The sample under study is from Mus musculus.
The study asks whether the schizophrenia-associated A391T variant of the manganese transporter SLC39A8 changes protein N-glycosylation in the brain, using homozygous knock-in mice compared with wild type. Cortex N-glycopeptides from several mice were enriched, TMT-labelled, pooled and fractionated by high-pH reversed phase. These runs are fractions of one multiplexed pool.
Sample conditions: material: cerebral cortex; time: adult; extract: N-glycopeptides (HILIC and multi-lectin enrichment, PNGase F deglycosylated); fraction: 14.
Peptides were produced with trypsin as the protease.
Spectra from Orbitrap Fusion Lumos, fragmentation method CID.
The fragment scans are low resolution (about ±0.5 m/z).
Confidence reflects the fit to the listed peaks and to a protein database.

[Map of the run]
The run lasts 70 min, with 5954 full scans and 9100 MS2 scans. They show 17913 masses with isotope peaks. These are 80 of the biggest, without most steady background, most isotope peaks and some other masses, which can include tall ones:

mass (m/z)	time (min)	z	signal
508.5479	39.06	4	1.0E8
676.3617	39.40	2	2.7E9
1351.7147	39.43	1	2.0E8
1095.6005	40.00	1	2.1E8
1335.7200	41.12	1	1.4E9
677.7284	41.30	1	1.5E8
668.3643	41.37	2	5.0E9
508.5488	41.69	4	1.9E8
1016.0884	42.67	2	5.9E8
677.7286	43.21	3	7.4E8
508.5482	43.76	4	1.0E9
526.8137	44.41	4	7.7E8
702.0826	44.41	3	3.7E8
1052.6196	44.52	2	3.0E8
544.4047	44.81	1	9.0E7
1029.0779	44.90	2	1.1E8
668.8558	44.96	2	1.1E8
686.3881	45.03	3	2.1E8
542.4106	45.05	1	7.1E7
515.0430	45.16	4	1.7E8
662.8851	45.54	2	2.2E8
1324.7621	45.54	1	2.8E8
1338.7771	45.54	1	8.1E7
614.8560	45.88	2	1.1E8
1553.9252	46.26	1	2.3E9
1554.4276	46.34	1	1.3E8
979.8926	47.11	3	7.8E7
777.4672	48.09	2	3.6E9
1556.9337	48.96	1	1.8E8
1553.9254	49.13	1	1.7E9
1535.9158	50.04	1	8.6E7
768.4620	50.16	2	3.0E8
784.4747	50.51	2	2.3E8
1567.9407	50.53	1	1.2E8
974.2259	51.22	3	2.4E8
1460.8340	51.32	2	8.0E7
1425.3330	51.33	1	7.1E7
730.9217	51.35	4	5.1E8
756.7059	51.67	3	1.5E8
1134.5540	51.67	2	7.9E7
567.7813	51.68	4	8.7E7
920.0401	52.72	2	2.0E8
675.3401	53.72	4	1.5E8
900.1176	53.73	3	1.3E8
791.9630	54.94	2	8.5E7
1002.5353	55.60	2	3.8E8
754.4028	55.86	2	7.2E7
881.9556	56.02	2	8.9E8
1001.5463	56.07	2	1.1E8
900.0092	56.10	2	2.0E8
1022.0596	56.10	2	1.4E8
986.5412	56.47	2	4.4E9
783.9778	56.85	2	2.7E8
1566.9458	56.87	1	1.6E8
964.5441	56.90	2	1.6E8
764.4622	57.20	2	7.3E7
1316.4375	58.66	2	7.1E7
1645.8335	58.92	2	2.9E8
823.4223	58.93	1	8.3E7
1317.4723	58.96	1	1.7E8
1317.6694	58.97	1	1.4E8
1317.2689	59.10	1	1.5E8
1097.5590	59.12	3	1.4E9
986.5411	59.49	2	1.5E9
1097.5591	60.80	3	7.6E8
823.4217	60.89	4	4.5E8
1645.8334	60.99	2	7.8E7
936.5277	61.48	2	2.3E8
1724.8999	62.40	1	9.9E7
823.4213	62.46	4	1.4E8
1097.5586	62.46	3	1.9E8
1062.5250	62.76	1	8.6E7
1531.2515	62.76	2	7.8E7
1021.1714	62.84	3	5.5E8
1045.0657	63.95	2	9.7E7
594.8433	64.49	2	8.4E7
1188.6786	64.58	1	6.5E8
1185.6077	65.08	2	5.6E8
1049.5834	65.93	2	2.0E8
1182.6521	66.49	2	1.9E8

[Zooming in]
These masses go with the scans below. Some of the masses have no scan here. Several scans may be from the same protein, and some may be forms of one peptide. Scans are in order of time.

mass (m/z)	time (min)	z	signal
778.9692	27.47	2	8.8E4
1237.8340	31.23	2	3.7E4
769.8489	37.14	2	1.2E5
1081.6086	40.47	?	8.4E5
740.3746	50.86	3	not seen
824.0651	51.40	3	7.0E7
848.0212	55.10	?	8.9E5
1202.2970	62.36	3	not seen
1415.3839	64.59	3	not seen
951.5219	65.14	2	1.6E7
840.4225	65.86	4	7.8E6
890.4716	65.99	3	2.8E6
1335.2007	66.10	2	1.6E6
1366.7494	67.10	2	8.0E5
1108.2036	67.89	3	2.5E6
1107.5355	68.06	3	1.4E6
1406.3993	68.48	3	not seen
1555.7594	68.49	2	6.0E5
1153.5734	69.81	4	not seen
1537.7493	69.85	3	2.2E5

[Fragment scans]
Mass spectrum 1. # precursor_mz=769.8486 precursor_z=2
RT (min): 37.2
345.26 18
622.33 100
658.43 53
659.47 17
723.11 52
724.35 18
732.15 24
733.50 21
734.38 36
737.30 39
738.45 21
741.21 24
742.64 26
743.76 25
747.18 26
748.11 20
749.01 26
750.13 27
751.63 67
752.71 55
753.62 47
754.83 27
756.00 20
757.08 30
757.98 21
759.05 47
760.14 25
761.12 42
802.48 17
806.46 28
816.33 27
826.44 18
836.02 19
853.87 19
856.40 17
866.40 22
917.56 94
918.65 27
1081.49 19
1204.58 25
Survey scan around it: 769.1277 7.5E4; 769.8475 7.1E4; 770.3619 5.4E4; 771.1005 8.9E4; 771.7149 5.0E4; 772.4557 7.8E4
Likeliest peptide: [+229.1629]-DLASGEN[+0.9840]GTEC[+57.0215]R - near certain, 99%
Source protein: Chondroitin sulfate proteoglycan 5 (Cspg5, Q71M36)
Matched peaks: 345.26: b1; 622.33: y5; 737.30: y6; 738.45: y6 M+1; 761.12: p-18^2+; 802.48: b6; 866.40: y7; 917.56: b7; 918.65: b7 M+1; 1081.49: y10; 1204.58: b10

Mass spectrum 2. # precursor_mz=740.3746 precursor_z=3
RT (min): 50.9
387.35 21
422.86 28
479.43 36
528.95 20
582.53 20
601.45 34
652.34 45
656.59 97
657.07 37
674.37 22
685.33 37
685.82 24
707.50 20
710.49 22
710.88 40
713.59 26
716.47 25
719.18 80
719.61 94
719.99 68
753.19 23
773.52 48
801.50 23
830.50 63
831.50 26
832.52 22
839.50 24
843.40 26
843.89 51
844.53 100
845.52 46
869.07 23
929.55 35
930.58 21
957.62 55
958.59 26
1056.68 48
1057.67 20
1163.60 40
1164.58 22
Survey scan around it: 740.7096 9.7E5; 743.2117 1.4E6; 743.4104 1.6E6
Likeliest peptide: [+229.1629]-C[+57.0215]NLGVAIVSM[+15.9949]VNN[+0.9840]STTHR - likely, 75%; alternatively [+229.1629]-C[+57.0215]NLGVAIVSM[+15.9949]VN[+0.9840]NSTTHR - long shot, 20%
The peaks do not settle the modification site.
Source protein: Vesicular glutamate transporter 1 (Slc17a7, Q3TXX4)
Matched peaks, assuming the first: 387.35: b5^2+; 422.86: b6^2+; 582.53: y10^2+; 601.45: y5; 674.37: b4; 716.47: y6; 773.52: b5 or y14^2+; 830.50: y7; 831.50: y7 M+1; 844.53: b6; 845.52: b6 M+1; 929.55: y8; 930.58: y8 M+1; 957.62: b7; 958.59: b7 M+1; 1056.68: b8; 1057.67: b8 M+1; 1163.60: y10; 1164.58: y10 M+1

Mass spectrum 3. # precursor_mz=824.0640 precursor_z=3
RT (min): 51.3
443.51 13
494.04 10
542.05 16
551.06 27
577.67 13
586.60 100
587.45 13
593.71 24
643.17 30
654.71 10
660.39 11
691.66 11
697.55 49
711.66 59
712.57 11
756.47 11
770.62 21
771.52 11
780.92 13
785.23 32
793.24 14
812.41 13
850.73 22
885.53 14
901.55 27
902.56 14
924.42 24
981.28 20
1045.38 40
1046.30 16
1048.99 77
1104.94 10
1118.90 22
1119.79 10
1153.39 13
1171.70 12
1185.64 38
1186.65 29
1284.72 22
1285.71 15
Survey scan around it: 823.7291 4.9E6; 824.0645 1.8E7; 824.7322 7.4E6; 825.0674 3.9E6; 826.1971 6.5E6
Likeliest peptide: none found

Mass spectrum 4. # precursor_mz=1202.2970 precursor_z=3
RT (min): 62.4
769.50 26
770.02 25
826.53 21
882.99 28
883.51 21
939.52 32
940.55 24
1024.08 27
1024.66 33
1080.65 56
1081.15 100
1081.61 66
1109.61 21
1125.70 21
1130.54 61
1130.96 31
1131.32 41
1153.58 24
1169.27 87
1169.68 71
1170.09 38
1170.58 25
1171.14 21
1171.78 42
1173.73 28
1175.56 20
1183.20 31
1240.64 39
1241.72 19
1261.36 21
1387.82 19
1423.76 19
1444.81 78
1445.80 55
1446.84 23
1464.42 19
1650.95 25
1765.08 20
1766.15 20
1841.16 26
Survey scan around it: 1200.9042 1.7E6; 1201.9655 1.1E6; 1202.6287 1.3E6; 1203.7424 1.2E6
Likeliest peptide: [+229.1629]-FQEHLQLQN[+0.9840]LGINPANIGFSTLTMESDK[+229.1629] - long shot, 25%; alternatively [+229.1629]-FQEHLQLQNLGINPAN[+0.9840]IGFSTLTMESDK[+229.1629] - long shot, 15%; alternatively [+229.1629]-FQEHLQLQNLGINPANIGFSTLTMESDK[+229.1629] isolated at M+1 - long shot, 10%; alternatively [+229.1629]-FQEHLQLQNLGIN[+0.9840]PANIGFSTLTMESDK[+229.1629] - long shot, 10%
Source protein: Clathrin heavy chain 1 (Cltc, Q68FD5), if the peptide is right
Matched peaks, assuming the first: 770.02: b11^2+; 826.53: b12^2+; 883.51: b13^2+; 939.52: y6; 940.55: y6 M+1; 1024.66: b16^2+; 1081.15: b17^2+; 1109.61: b18^2+; 1125.70: b7; 1153.58: y8; 1183.20: b19^2+; 1240.64: y9; 1241.72: y9 M+1; 1387.82: y10; 1444.81: y11; 1445.80: y11 M+1

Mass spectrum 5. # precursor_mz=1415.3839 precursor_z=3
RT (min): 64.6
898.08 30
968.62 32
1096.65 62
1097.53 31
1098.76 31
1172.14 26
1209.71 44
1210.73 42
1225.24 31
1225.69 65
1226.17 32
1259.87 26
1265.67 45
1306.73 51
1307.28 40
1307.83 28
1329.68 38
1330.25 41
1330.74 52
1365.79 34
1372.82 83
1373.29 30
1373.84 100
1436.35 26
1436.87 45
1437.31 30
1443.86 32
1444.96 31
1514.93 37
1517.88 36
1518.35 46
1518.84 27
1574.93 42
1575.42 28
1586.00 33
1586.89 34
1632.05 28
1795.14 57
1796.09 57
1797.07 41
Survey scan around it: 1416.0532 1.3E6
Likeliest peptide: [+229.1629]-K[+229.1629]SPLTIC[+57.0215]FPEYPGSN[+0.9840]TYEDAAAYIQTQFESK[+229.1629] - toss-up, 60%; alternatively [+229.1629]-K[+229.1629]SPLTIC[+57.0215]FPEYPGSNTYEDAAAYIQTQFESK[+229.1629] isolated at M+1 - long shot, 15%
Deamidation and a 13C precursor both add about 1 Da.
Source protein: Guanine nucleotide-binding protein G(o) subunit alpha (Gnao1, P18872), if the peptide is right
Matched peaks, assuming the first: 898.08: b11^2+; 968.62: y6; 1096.65: y7; 1097.53: y7 M+1; 1209.71: y8; 1210.73: y8 M+1; 1225.69: y20^2+; 1307.28: y21^2+; 1330.25: b19^2+; 1365.79: b20^2+; 1372.82: y9; 1436.87: b22^2+; 1443.86: y10; 1444.96: y10 M+1; 1514.93: y11; 1518.35: b23^2+; 1574.93: b24^2+; 1586.00: y12; 1586.89: y12 M+1; 1632.05: b10; 1795.14: b11; 1796.09: b11 M+1

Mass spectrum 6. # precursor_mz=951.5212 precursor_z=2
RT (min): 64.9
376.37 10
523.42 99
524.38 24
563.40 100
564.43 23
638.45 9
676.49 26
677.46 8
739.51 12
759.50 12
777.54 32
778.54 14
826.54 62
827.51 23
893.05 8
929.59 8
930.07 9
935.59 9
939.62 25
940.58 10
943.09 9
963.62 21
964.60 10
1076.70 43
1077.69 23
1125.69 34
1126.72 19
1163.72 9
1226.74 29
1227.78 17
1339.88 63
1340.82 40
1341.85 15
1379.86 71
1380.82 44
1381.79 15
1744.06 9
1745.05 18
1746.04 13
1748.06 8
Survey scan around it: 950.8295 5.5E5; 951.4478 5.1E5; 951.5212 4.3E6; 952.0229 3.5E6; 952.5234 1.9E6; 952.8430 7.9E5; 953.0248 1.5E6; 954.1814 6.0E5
Likeliest peptide: [+229.1629]-AFN[+0.9840]LTWISTDFK[+229.1629] - near certain, 98%
Source protein: Tissue factor (F3, P20352)
Matched peaks: 376.37: y1; 523.42: y2; 524.38: y2 M+1; 563.40: b3; 564.43: b3 M+1; 638.45: y3; 676.49: b4; 677.46: b4 M+1; 739.51: y4; 759.50: b5-18; 777.54: b5; 778.54: b5 M+1; 826.54: y5; 827.51: y5 M+1; 935.59: a6; 939.62: y6; 940.58: y6 M+1; 963.62: b6; 964.60: b6 M+1; 1076.70: b7; 1077.69: b7 M+1; 1125.69: y7; 1126.72: y7 M+1; 1163.72: b8; 1226.74: y8; 1227.78: y8 M+1; 1339.88: y9; 1340.82: y9 M+1; 1379.86: b10; 1380.82: b10 M+1

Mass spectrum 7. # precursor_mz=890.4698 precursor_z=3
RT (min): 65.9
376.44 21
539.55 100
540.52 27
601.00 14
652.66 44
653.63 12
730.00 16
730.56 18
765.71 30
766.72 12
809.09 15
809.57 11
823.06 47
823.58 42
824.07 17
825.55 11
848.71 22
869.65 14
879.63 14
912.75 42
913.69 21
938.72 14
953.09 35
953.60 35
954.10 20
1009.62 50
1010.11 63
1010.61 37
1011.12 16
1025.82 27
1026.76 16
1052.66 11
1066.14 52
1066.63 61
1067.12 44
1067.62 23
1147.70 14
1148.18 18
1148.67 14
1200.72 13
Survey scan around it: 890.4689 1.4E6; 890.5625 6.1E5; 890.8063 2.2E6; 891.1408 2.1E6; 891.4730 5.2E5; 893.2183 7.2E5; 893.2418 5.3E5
Likeliest peptide: [+229.1629]-IN[+0.9840]ETHIFN[+0.9840]GSNWIM[+15.9949]LIYK[+229.1629] - very likely, 85%
Source protein: Cation-dependent mannose-6-phosphate receptor (M6pr, P24668)
Matched peaks: 376.44: y1; 539.55: y2; 540.52: y2 M+1; 601.00: b8^2+; 652.66: y3; 653.63: y3 M+1; 730.00: b11^2+; 765.71: y4; 766.72: y4 M+1; 823.06: b12^2+; 825.55: b5; 879.63: b13^2+; 912.75: y5; 913.69: y5 M+1; 938.72: b6; 953.09: b14^2+; 1009.62: b15^2+; 1025.82: y6; 1026.76: y6 M+1; 1066.14: b16^2+; 1147.70: b17^2+; 1200.72: b8

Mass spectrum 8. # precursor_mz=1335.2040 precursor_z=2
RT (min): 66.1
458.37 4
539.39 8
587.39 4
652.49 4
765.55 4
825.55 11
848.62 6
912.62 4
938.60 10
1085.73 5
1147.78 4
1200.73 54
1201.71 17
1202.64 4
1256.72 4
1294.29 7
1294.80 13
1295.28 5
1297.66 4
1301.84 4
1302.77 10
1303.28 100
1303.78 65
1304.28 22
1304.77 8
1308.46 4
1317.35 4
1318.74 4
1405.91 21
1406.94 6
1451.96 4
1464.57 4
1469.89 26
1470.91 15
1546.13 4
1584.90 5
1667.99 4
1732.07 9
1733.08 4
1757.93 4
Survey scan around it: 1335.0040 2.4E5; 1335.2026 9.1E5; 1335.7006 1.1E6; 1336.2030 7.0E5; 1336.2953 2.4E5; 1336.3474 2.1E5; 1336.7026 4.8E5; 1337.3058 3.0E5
Same neutral mass as scan 7, in a different charge state and at about the same time. Recurring here: that scan's b5, b6, b8, b17^2+, y2, y3, y4 and y5.
Likeliest peptide: [+229.1629]-IN[+0.9840]ETHIFN[+0.9840]GSNWIM[+15.9949]LIYK[+229.1629] - near certain, 99%
Source protein: Cation-dependent mannose-6-phosphate receptor (M6pr, P24668)
Matched peaks: 458.37: b2; 539.39: y2; 587.39: b3; 652.49: y3; 765.55: y4; 825.55: b5; 912.62: y5; 938.60: b6; 1085.73: b7; 1147.78: b17^2+; 1200.73: b8; 1201.71: b8 M+1; 1451.96: y10-18; 1469.89: y10; 1470.91: y10 M+1; 1584.90: y11; 1732.07: y12; 1733.08: y12 M+1; 1757.93: b13

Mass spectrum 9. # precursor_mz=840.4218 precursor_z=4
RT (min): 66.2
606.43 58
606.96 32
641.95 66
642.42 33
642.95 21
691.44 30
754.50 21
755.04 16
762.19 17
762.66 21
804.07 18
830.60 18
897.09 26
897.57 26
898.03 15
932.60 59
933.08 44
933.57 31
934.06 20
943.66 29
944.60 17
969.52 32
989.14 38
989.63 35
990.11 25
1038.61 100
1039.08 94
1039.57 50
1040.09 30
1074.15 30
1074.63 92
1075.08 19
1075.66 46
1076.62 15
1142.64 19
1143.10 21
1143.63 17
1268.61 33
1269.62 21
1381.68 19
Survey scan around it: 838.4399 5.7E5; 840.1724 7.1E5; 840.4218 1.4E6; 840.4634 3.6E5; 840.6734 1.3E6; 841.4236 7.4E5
Likeliest peptide: [+229.1629]-LLEMNLMHAPQVADAILGNQMFTHYDR isolated at M+1 - likely, 80%
Source protein: Clathrin heavy chain 1 (Cltc, Q68FD5), if the peptide is right
Matched peaks: 606.43: b8^2+ or y9^2+; 641.95: b9^2+; 691.44: y5; 754.50: b11^2+; 762.19: y20^3+; 804.07: b12^2+; 830.60: b5 or b13-18^2+; 897.09: b14^2+; 932.60: b15^2+; 943.66: b6; 944.60: b6 M+1; 969.52: y7; 989.14: b16^2+; 1038.61: y18^2+; 1074.15: y19^2+ or b18^2+; 1142.64: y20^2+; 1268.61: y10; 1269.62: y10 M+1; 1381.68: y11

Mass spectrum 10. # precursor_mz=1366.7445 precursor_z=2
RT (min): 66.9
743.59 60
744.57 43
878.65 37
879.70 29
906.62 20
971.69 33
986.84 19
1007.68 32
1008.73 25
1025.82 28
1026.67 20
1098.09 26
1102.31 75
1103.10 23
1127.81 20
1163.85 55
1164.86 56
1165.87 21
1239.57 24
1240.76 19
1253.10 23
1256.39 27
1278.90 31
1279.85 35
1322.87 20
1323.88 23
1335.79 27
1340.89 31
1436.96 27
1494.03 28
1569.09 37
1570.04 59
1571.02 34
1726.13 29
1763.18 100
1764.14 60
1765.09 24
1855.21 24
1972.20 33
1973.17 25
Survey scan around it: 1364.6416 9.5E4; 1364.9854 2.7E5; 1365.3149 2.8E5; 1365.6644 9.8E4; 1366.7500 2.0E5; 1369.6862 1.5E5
Likeliest peptide: [+229.1629]-TAFITN[+0.9840]FTLTIDGVTYPGNVK[+229.1629] isolated at M+1 - likely, 80%; alternatively [+229.1629]-TAFITN[+0.9840]FTLTIDGVTYPGN[+0.9840]VK[+229.1629] - long shot, 10%
Deamidation and a 13C precursor both add about 1 Da.
Source protein: Inter-alpha-trypsin inhibitor heavy chain H3 (Itih3, Q61704)
Matched peaks, assuming the first: 743.59: y5; 878.65: b6; 906.62: y6; 1007.68: y7 or b7-18; 1025.82: b7; 1026.67: b7 M+1; 1163.85: y9; 1278.90: y10; 1322.87: b10-18; 1323.88: b10-17; 1340.89: b10; 1436.96: b11-17; 1569.09: b12; 1972.20: b16-17; 1973.17: b16-17 M+1

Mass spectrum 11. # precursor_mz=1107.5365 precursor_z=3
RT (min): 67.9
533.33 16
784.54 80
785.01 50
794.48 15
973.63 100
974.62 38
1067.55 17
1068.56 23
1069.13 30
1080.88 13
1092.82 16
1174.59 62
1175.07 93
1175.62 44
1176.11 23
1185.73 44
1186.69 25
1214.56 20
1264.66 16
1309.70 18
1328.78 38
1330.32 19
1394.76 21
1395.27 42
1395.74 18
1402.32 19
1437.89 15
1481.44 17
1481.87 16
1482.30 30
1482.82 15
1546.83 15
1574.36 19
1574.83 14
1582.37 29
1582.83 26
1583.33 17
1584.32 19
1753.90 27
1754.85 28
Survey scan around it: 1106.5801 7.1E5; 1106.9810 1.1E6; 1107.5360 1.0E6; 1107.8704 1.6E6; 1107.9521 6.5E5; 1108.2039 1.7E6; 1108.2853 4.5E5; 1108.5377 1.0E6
Likeliest peptide: [+229.1629]-EC[+57.0215]FGAC[+57.0215]LFTC[+57.0215]YDLLRPDVVLETAWR - very likely, 90%
Source protein: Clathrin heavy chain 1 (Cltc, Q68FD5)
Matched peaks: 533.33: y4; 784.54: y13^2+; 794.48: b5; 973.63: y8; 974.62: y8 M+1; 1067.55: b7; 1068.56: b15^2+; 1174.59: b17^2+; 1185.73: y10; 1186.69: y10 M+1; 1214.56: b8; 1330.32: b20^2+; 1394.76: b21^2+; 1437.89: y12-17; 1481.87: y24^2+; 1753.90: b12; 1754.85: b12 M+1

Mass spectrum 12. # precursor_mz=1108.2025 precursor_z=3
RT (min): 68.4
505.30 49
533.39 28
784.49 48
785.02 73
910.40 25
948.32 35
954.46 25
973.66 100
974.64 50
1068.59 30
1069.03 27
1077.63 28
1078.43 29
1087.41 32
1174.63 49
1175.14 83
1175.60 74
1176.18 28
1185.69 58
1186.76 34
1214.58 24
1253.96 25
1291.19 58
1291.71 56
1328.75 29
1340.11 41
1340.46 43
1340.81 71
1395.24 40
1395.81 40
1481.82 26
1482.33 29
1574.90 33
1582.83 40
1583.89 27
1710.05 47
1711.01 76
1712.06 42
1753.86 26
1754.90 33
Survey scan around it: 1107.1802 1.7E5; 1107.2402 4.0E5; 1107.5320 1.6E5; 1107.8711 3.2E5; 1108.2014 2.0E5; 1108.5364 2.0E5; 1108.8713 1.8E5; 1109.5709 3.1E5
Likeliest peptide: [+229.1629]-EC[+57.0215]FGAC[+57.0215]LFTC[+57.0215]YDLLRPDVVLETAWR isolated at M+2 - very likely, 90%
Source protein: Clathrin heavy chain 1 (Cltc, Q68FD5)
Matched peaks: 533.39: y4; 784.49: y13^2+; 954.46: b6; 973.66: y8; 974.64: y8 M+1; 1068.59: b15^2+; 1174.63: b17^2+; 1185.69: y10; 1186.76: y10 M+1; 1214.58: b8; 1481.82: y24^2+; 1753.86: b12; 1754.90: b12 M+1

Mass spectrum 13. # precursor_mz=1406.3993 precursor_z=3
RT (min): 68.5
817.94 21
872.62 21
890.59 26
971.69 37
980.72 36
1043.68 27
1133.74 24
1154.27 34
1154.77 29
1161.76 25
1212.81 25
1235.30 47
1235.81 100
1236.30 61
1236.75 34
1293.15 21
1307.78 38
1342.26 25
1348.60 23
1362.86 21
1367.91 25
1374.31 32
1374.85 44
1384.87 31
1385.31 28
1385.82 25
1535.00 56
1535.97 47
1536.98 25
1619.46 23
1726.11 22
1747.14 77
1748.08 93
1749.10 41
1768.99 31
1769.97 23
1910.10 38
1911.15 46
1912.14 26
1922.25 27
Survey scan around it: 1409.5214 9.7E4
Likeliest peptide: [+229.1629]-SWQTAASTVSASN[+0.9840]LIYPIFVTDVPDDVQ[+0.9840]PIASLPGVAR - long shot, 30%; alternatively [+229.1629]-SWQTAASTVSASN[+0.9840]LIYPIFVTDVPDDVQPIASLPGVAR isolated at M+1 - long shot, 10%
Source protein: Delta-aminolevulinic acid dehydratase (Alad, P10518), if the peptide is right
Matched peaks, assuming the first: 817.94: y16^2+ or b14^2+; 980.72: y10; 1133.74: a9; 1154.27: y22^2+; 1161.76: b9; 1235.81: y23^2+; 1619.46: b28^2+; 1748.08: b15; 1749.10: b15 M+1

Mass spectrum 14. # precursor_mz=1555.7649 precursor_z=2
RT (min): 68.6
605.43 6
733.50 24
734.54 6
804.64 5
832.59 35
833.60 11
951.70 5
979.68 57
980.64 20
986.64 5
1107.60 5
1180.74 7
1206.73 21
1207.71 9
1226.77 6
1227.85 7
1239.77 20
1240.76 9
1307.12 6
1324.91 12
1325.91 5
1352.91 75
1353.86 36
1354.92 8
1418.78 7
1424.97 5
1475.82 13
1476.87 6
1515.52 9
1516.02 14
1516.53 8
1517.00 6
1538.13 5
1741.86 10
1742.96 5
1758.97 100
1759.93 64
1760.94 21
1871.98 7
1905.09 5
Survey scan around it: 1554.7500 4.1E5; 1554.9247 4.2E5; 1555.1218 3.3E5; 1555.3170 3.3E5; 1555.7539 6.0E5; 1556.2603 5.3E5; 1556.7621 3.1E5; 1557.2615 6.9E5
Likeliest peptide: [+229.1629]-DLFQVFPYIPWGPDVNNTVC[+57.0215]TNER - very likely, 90%
Source protein: Mitochondrial Rho GTPase 1 (Rhot1, Q8BG51)
Matched peaks: 605.43: b3; 733.50: b4; 734.54: b4 M+1; 804.64: a5; 832.59: b5; 833.60: b5 M+1; 951.70: a6; 979.68: b6; 980.64: b6 M+1; 1107.60: y9; 1180.74: y20-18^2+; 1206.73: y10; 1207.71: y10 M+1; 1239.77: b8; 1240.76: b8 M+1; 1324.91: a9; 1352.91: b9; 1353.86: b9 M+1; 1418.78: y12; 1475.82: y13; 1476.87: y13 M+1; 1741.86: y15-17; 1742.96: y15-17 M+1; 1758.97: y15; 1759.93: y15 M+1; 1871.98: y16; 1905.09: b14

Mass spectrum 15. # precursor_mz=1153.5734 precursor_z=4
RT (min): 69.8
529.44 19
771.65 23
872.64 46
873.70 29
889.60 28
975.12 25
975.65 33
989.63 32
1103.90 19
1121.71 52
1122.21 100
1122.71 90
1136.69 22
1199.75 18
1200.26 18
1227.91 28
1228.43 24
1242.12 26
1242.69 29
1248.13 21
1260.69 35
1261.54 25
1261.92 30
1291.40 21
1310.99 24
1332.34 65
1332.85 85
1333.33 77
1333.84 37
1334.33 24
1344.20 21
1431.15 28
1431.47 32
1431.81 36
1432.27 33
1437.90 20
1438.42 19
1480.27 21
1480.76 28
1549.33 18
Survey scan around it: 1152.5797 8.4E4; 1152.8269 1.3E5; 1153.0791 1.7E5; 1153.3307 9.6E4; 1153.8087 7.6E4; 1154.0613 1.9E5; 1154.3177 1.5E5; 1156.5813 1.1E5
Likeliest peptide: [+229.1629]-LTIVDTPGFGDAVNNSEC[+57.0215]WK[+229.1629]PITDYVDQQFEQYFR - toss-up, 60%
Source protein: Septin-5 (Septin5, Q9Z2Q6), if the peptide is right
Matched peaks: 529.44: a3; 771.65: b5; 872.64: b6; 873.70: b6 M+1; 889.60: y6; 975.12: y15^2+; 1242.69: y9-18; 1260.69: y9; 1261.54: y9 M+1; 1332.34: b20^2+

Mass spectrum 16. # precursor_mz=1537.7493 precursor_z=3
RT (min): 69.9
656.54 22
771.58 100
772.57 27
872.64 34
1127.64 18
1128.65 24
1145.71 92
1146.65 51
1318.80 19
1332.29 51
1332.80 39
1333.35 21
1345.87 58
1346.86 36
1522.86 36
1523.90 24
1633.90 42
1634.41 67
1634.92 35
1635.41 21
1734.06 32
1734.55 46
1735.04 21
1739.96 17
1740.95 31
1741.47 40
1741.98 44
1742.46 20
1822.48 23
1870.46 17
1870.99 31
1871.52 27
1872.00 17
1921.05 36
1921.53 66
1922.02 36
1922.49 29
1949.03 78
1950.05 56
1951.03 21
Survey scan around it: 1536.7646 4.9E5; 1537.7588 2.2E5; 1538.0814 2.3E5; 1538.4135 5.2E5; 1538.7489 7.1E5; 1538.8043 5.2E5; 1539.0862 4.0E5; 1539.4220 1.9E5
Likeliest peptide: [+229.1629]-LTIVDTPGFGDAVNNSEC[+57.0215]WK[+229.1629]PITDYVDQQFEQYFR - toss-up, 60%
Source protein: Septin-5 (Septin5, Q9Z2Q6), if the peptide is right
Matched peaks: 656.54: b4; 771.58: b5; 772.57: b5 M+1; 872.64: b6; 1127.64: y8-18; 1128.65: y8-17; 1145.71: y8; 1146.65: y8 M+1; 1332.29: b20^2+; 1345.87: b11; 1346.86: b11 M+1; 1522.86: y11; 1523.90: y11 M+1; 1633.90: y24^2+; 1734.06: b27^2+; 1870.46: y29^2+; 1921.05: y30^2+; 1949.03: y15; 1950.05: y15 M+1

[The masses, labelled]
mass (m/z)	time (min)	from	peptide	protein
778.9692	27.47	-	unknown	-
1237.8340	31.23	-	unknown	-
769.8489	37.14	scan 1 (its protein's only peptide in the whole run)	[+229.1629]-DLASGEN[+0.9840]GTEC[+57.0215]R	Cspg5 (rests on one peptide)
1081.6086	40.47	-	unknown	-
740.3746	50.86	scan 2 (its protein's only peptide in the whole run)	[+229.1629]-C[+57.0215]NLGVAIVSM[+15.9949]VNN[+0.9840]STTHR (site uncertain)	Slc17a7 (rests on one peptide)
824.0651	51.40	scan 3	unknown	-
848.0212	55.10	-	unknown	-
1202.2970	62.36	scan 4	[+229.1629]-FQEHLQLQN[+0.9840]LGINPANIGFSTLTMESDK[+229.1629] (only a guess)	Cltc, if the peptide is right
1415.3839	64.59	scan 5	[+229.1629]-K[+229.1629]SPLTIC[+57.0215]FPEYPGSN[+0.9840]TYEDAAAYIQTQFESK[+229.1629] (uncertain)	Gnao1, if the peptide is right
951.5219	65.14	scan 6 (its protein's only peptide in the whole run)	[+229.1629]-AFN[+0.9840]LTWISTDFK[+229.1629]	F3 (rests on one peptide)
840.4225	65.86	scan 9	[+229.1629]-LLEMNLMHAPQVADAILGNQMFTHYDR isolated at M+1 (uncertain)	Cltc, if the peptide is right
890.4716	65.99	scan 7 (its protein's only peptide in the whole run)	[+229.1629]-IN[+0.9840]ETHIFN[+0.9840]GSNWIM[+15.9949]LIYK[+229.1629]	M6pr (rests on one peptide)
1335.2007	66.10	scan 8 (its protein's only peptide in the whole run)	[+229.1629]-IN[+0.9840]ETHIFN[+0.9840]GSNWIM[+15.9949]LIYK[+229.1629]	M6pr (rests on one peptide)
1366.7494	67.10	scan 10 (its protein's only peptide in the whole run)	[+229.1629]-TAFITN[+0.9840]FTLTIDGVTYPGNVK[+229.1629] isolated at M+1 (uncertain)	Itih3 (rests on one peptide)
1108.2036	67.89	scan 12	[+229.1629]-EC[+57.0215]FGAC[+57.0215]LFTC[+57.0215]YDLLRPDVVLETAWR isolated at M+2	Cltc
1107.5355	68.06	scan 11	[+229.1629]-EC[+57.0215]FGAC[+57.0215]LFTC[+57.0215]YDLLRPDVVLETAWR	Cltc
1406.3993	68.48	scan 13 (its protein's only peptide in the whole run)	[+229.1629]-SWQTAASTVSASN[+0.9840]LIYPIFVTDVPDDVQ[+0.9840]PIASLPGVAR (only a guess)	Alad, if the peptide is right (rests on one peptide)
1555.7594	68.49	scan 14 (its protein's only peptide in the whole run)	[+229.1629]-DLFQVFPYIPWGPDVNNTVC[+57.0215]TNER	Rhot1 (rests on one peptide)
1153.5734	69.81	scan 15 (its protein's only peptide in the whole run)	[+229.1629]-LTIVDTPGFGDAVNNSEC[+57.0215]WK[+229.1629]PITDYVDQQFEQYFR (uncertain)	Septin5, if the peptide is right (rests on one peptide)
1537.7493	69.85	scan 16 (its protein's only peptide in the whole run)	[+229.1629]-LTIVDTPGFGDAVNNSEC[+57.0215]WK[+229.1629]PITDYVDQQFEQYFR (uncertain)	Septin5, if the peptide is right (rests on one peptide)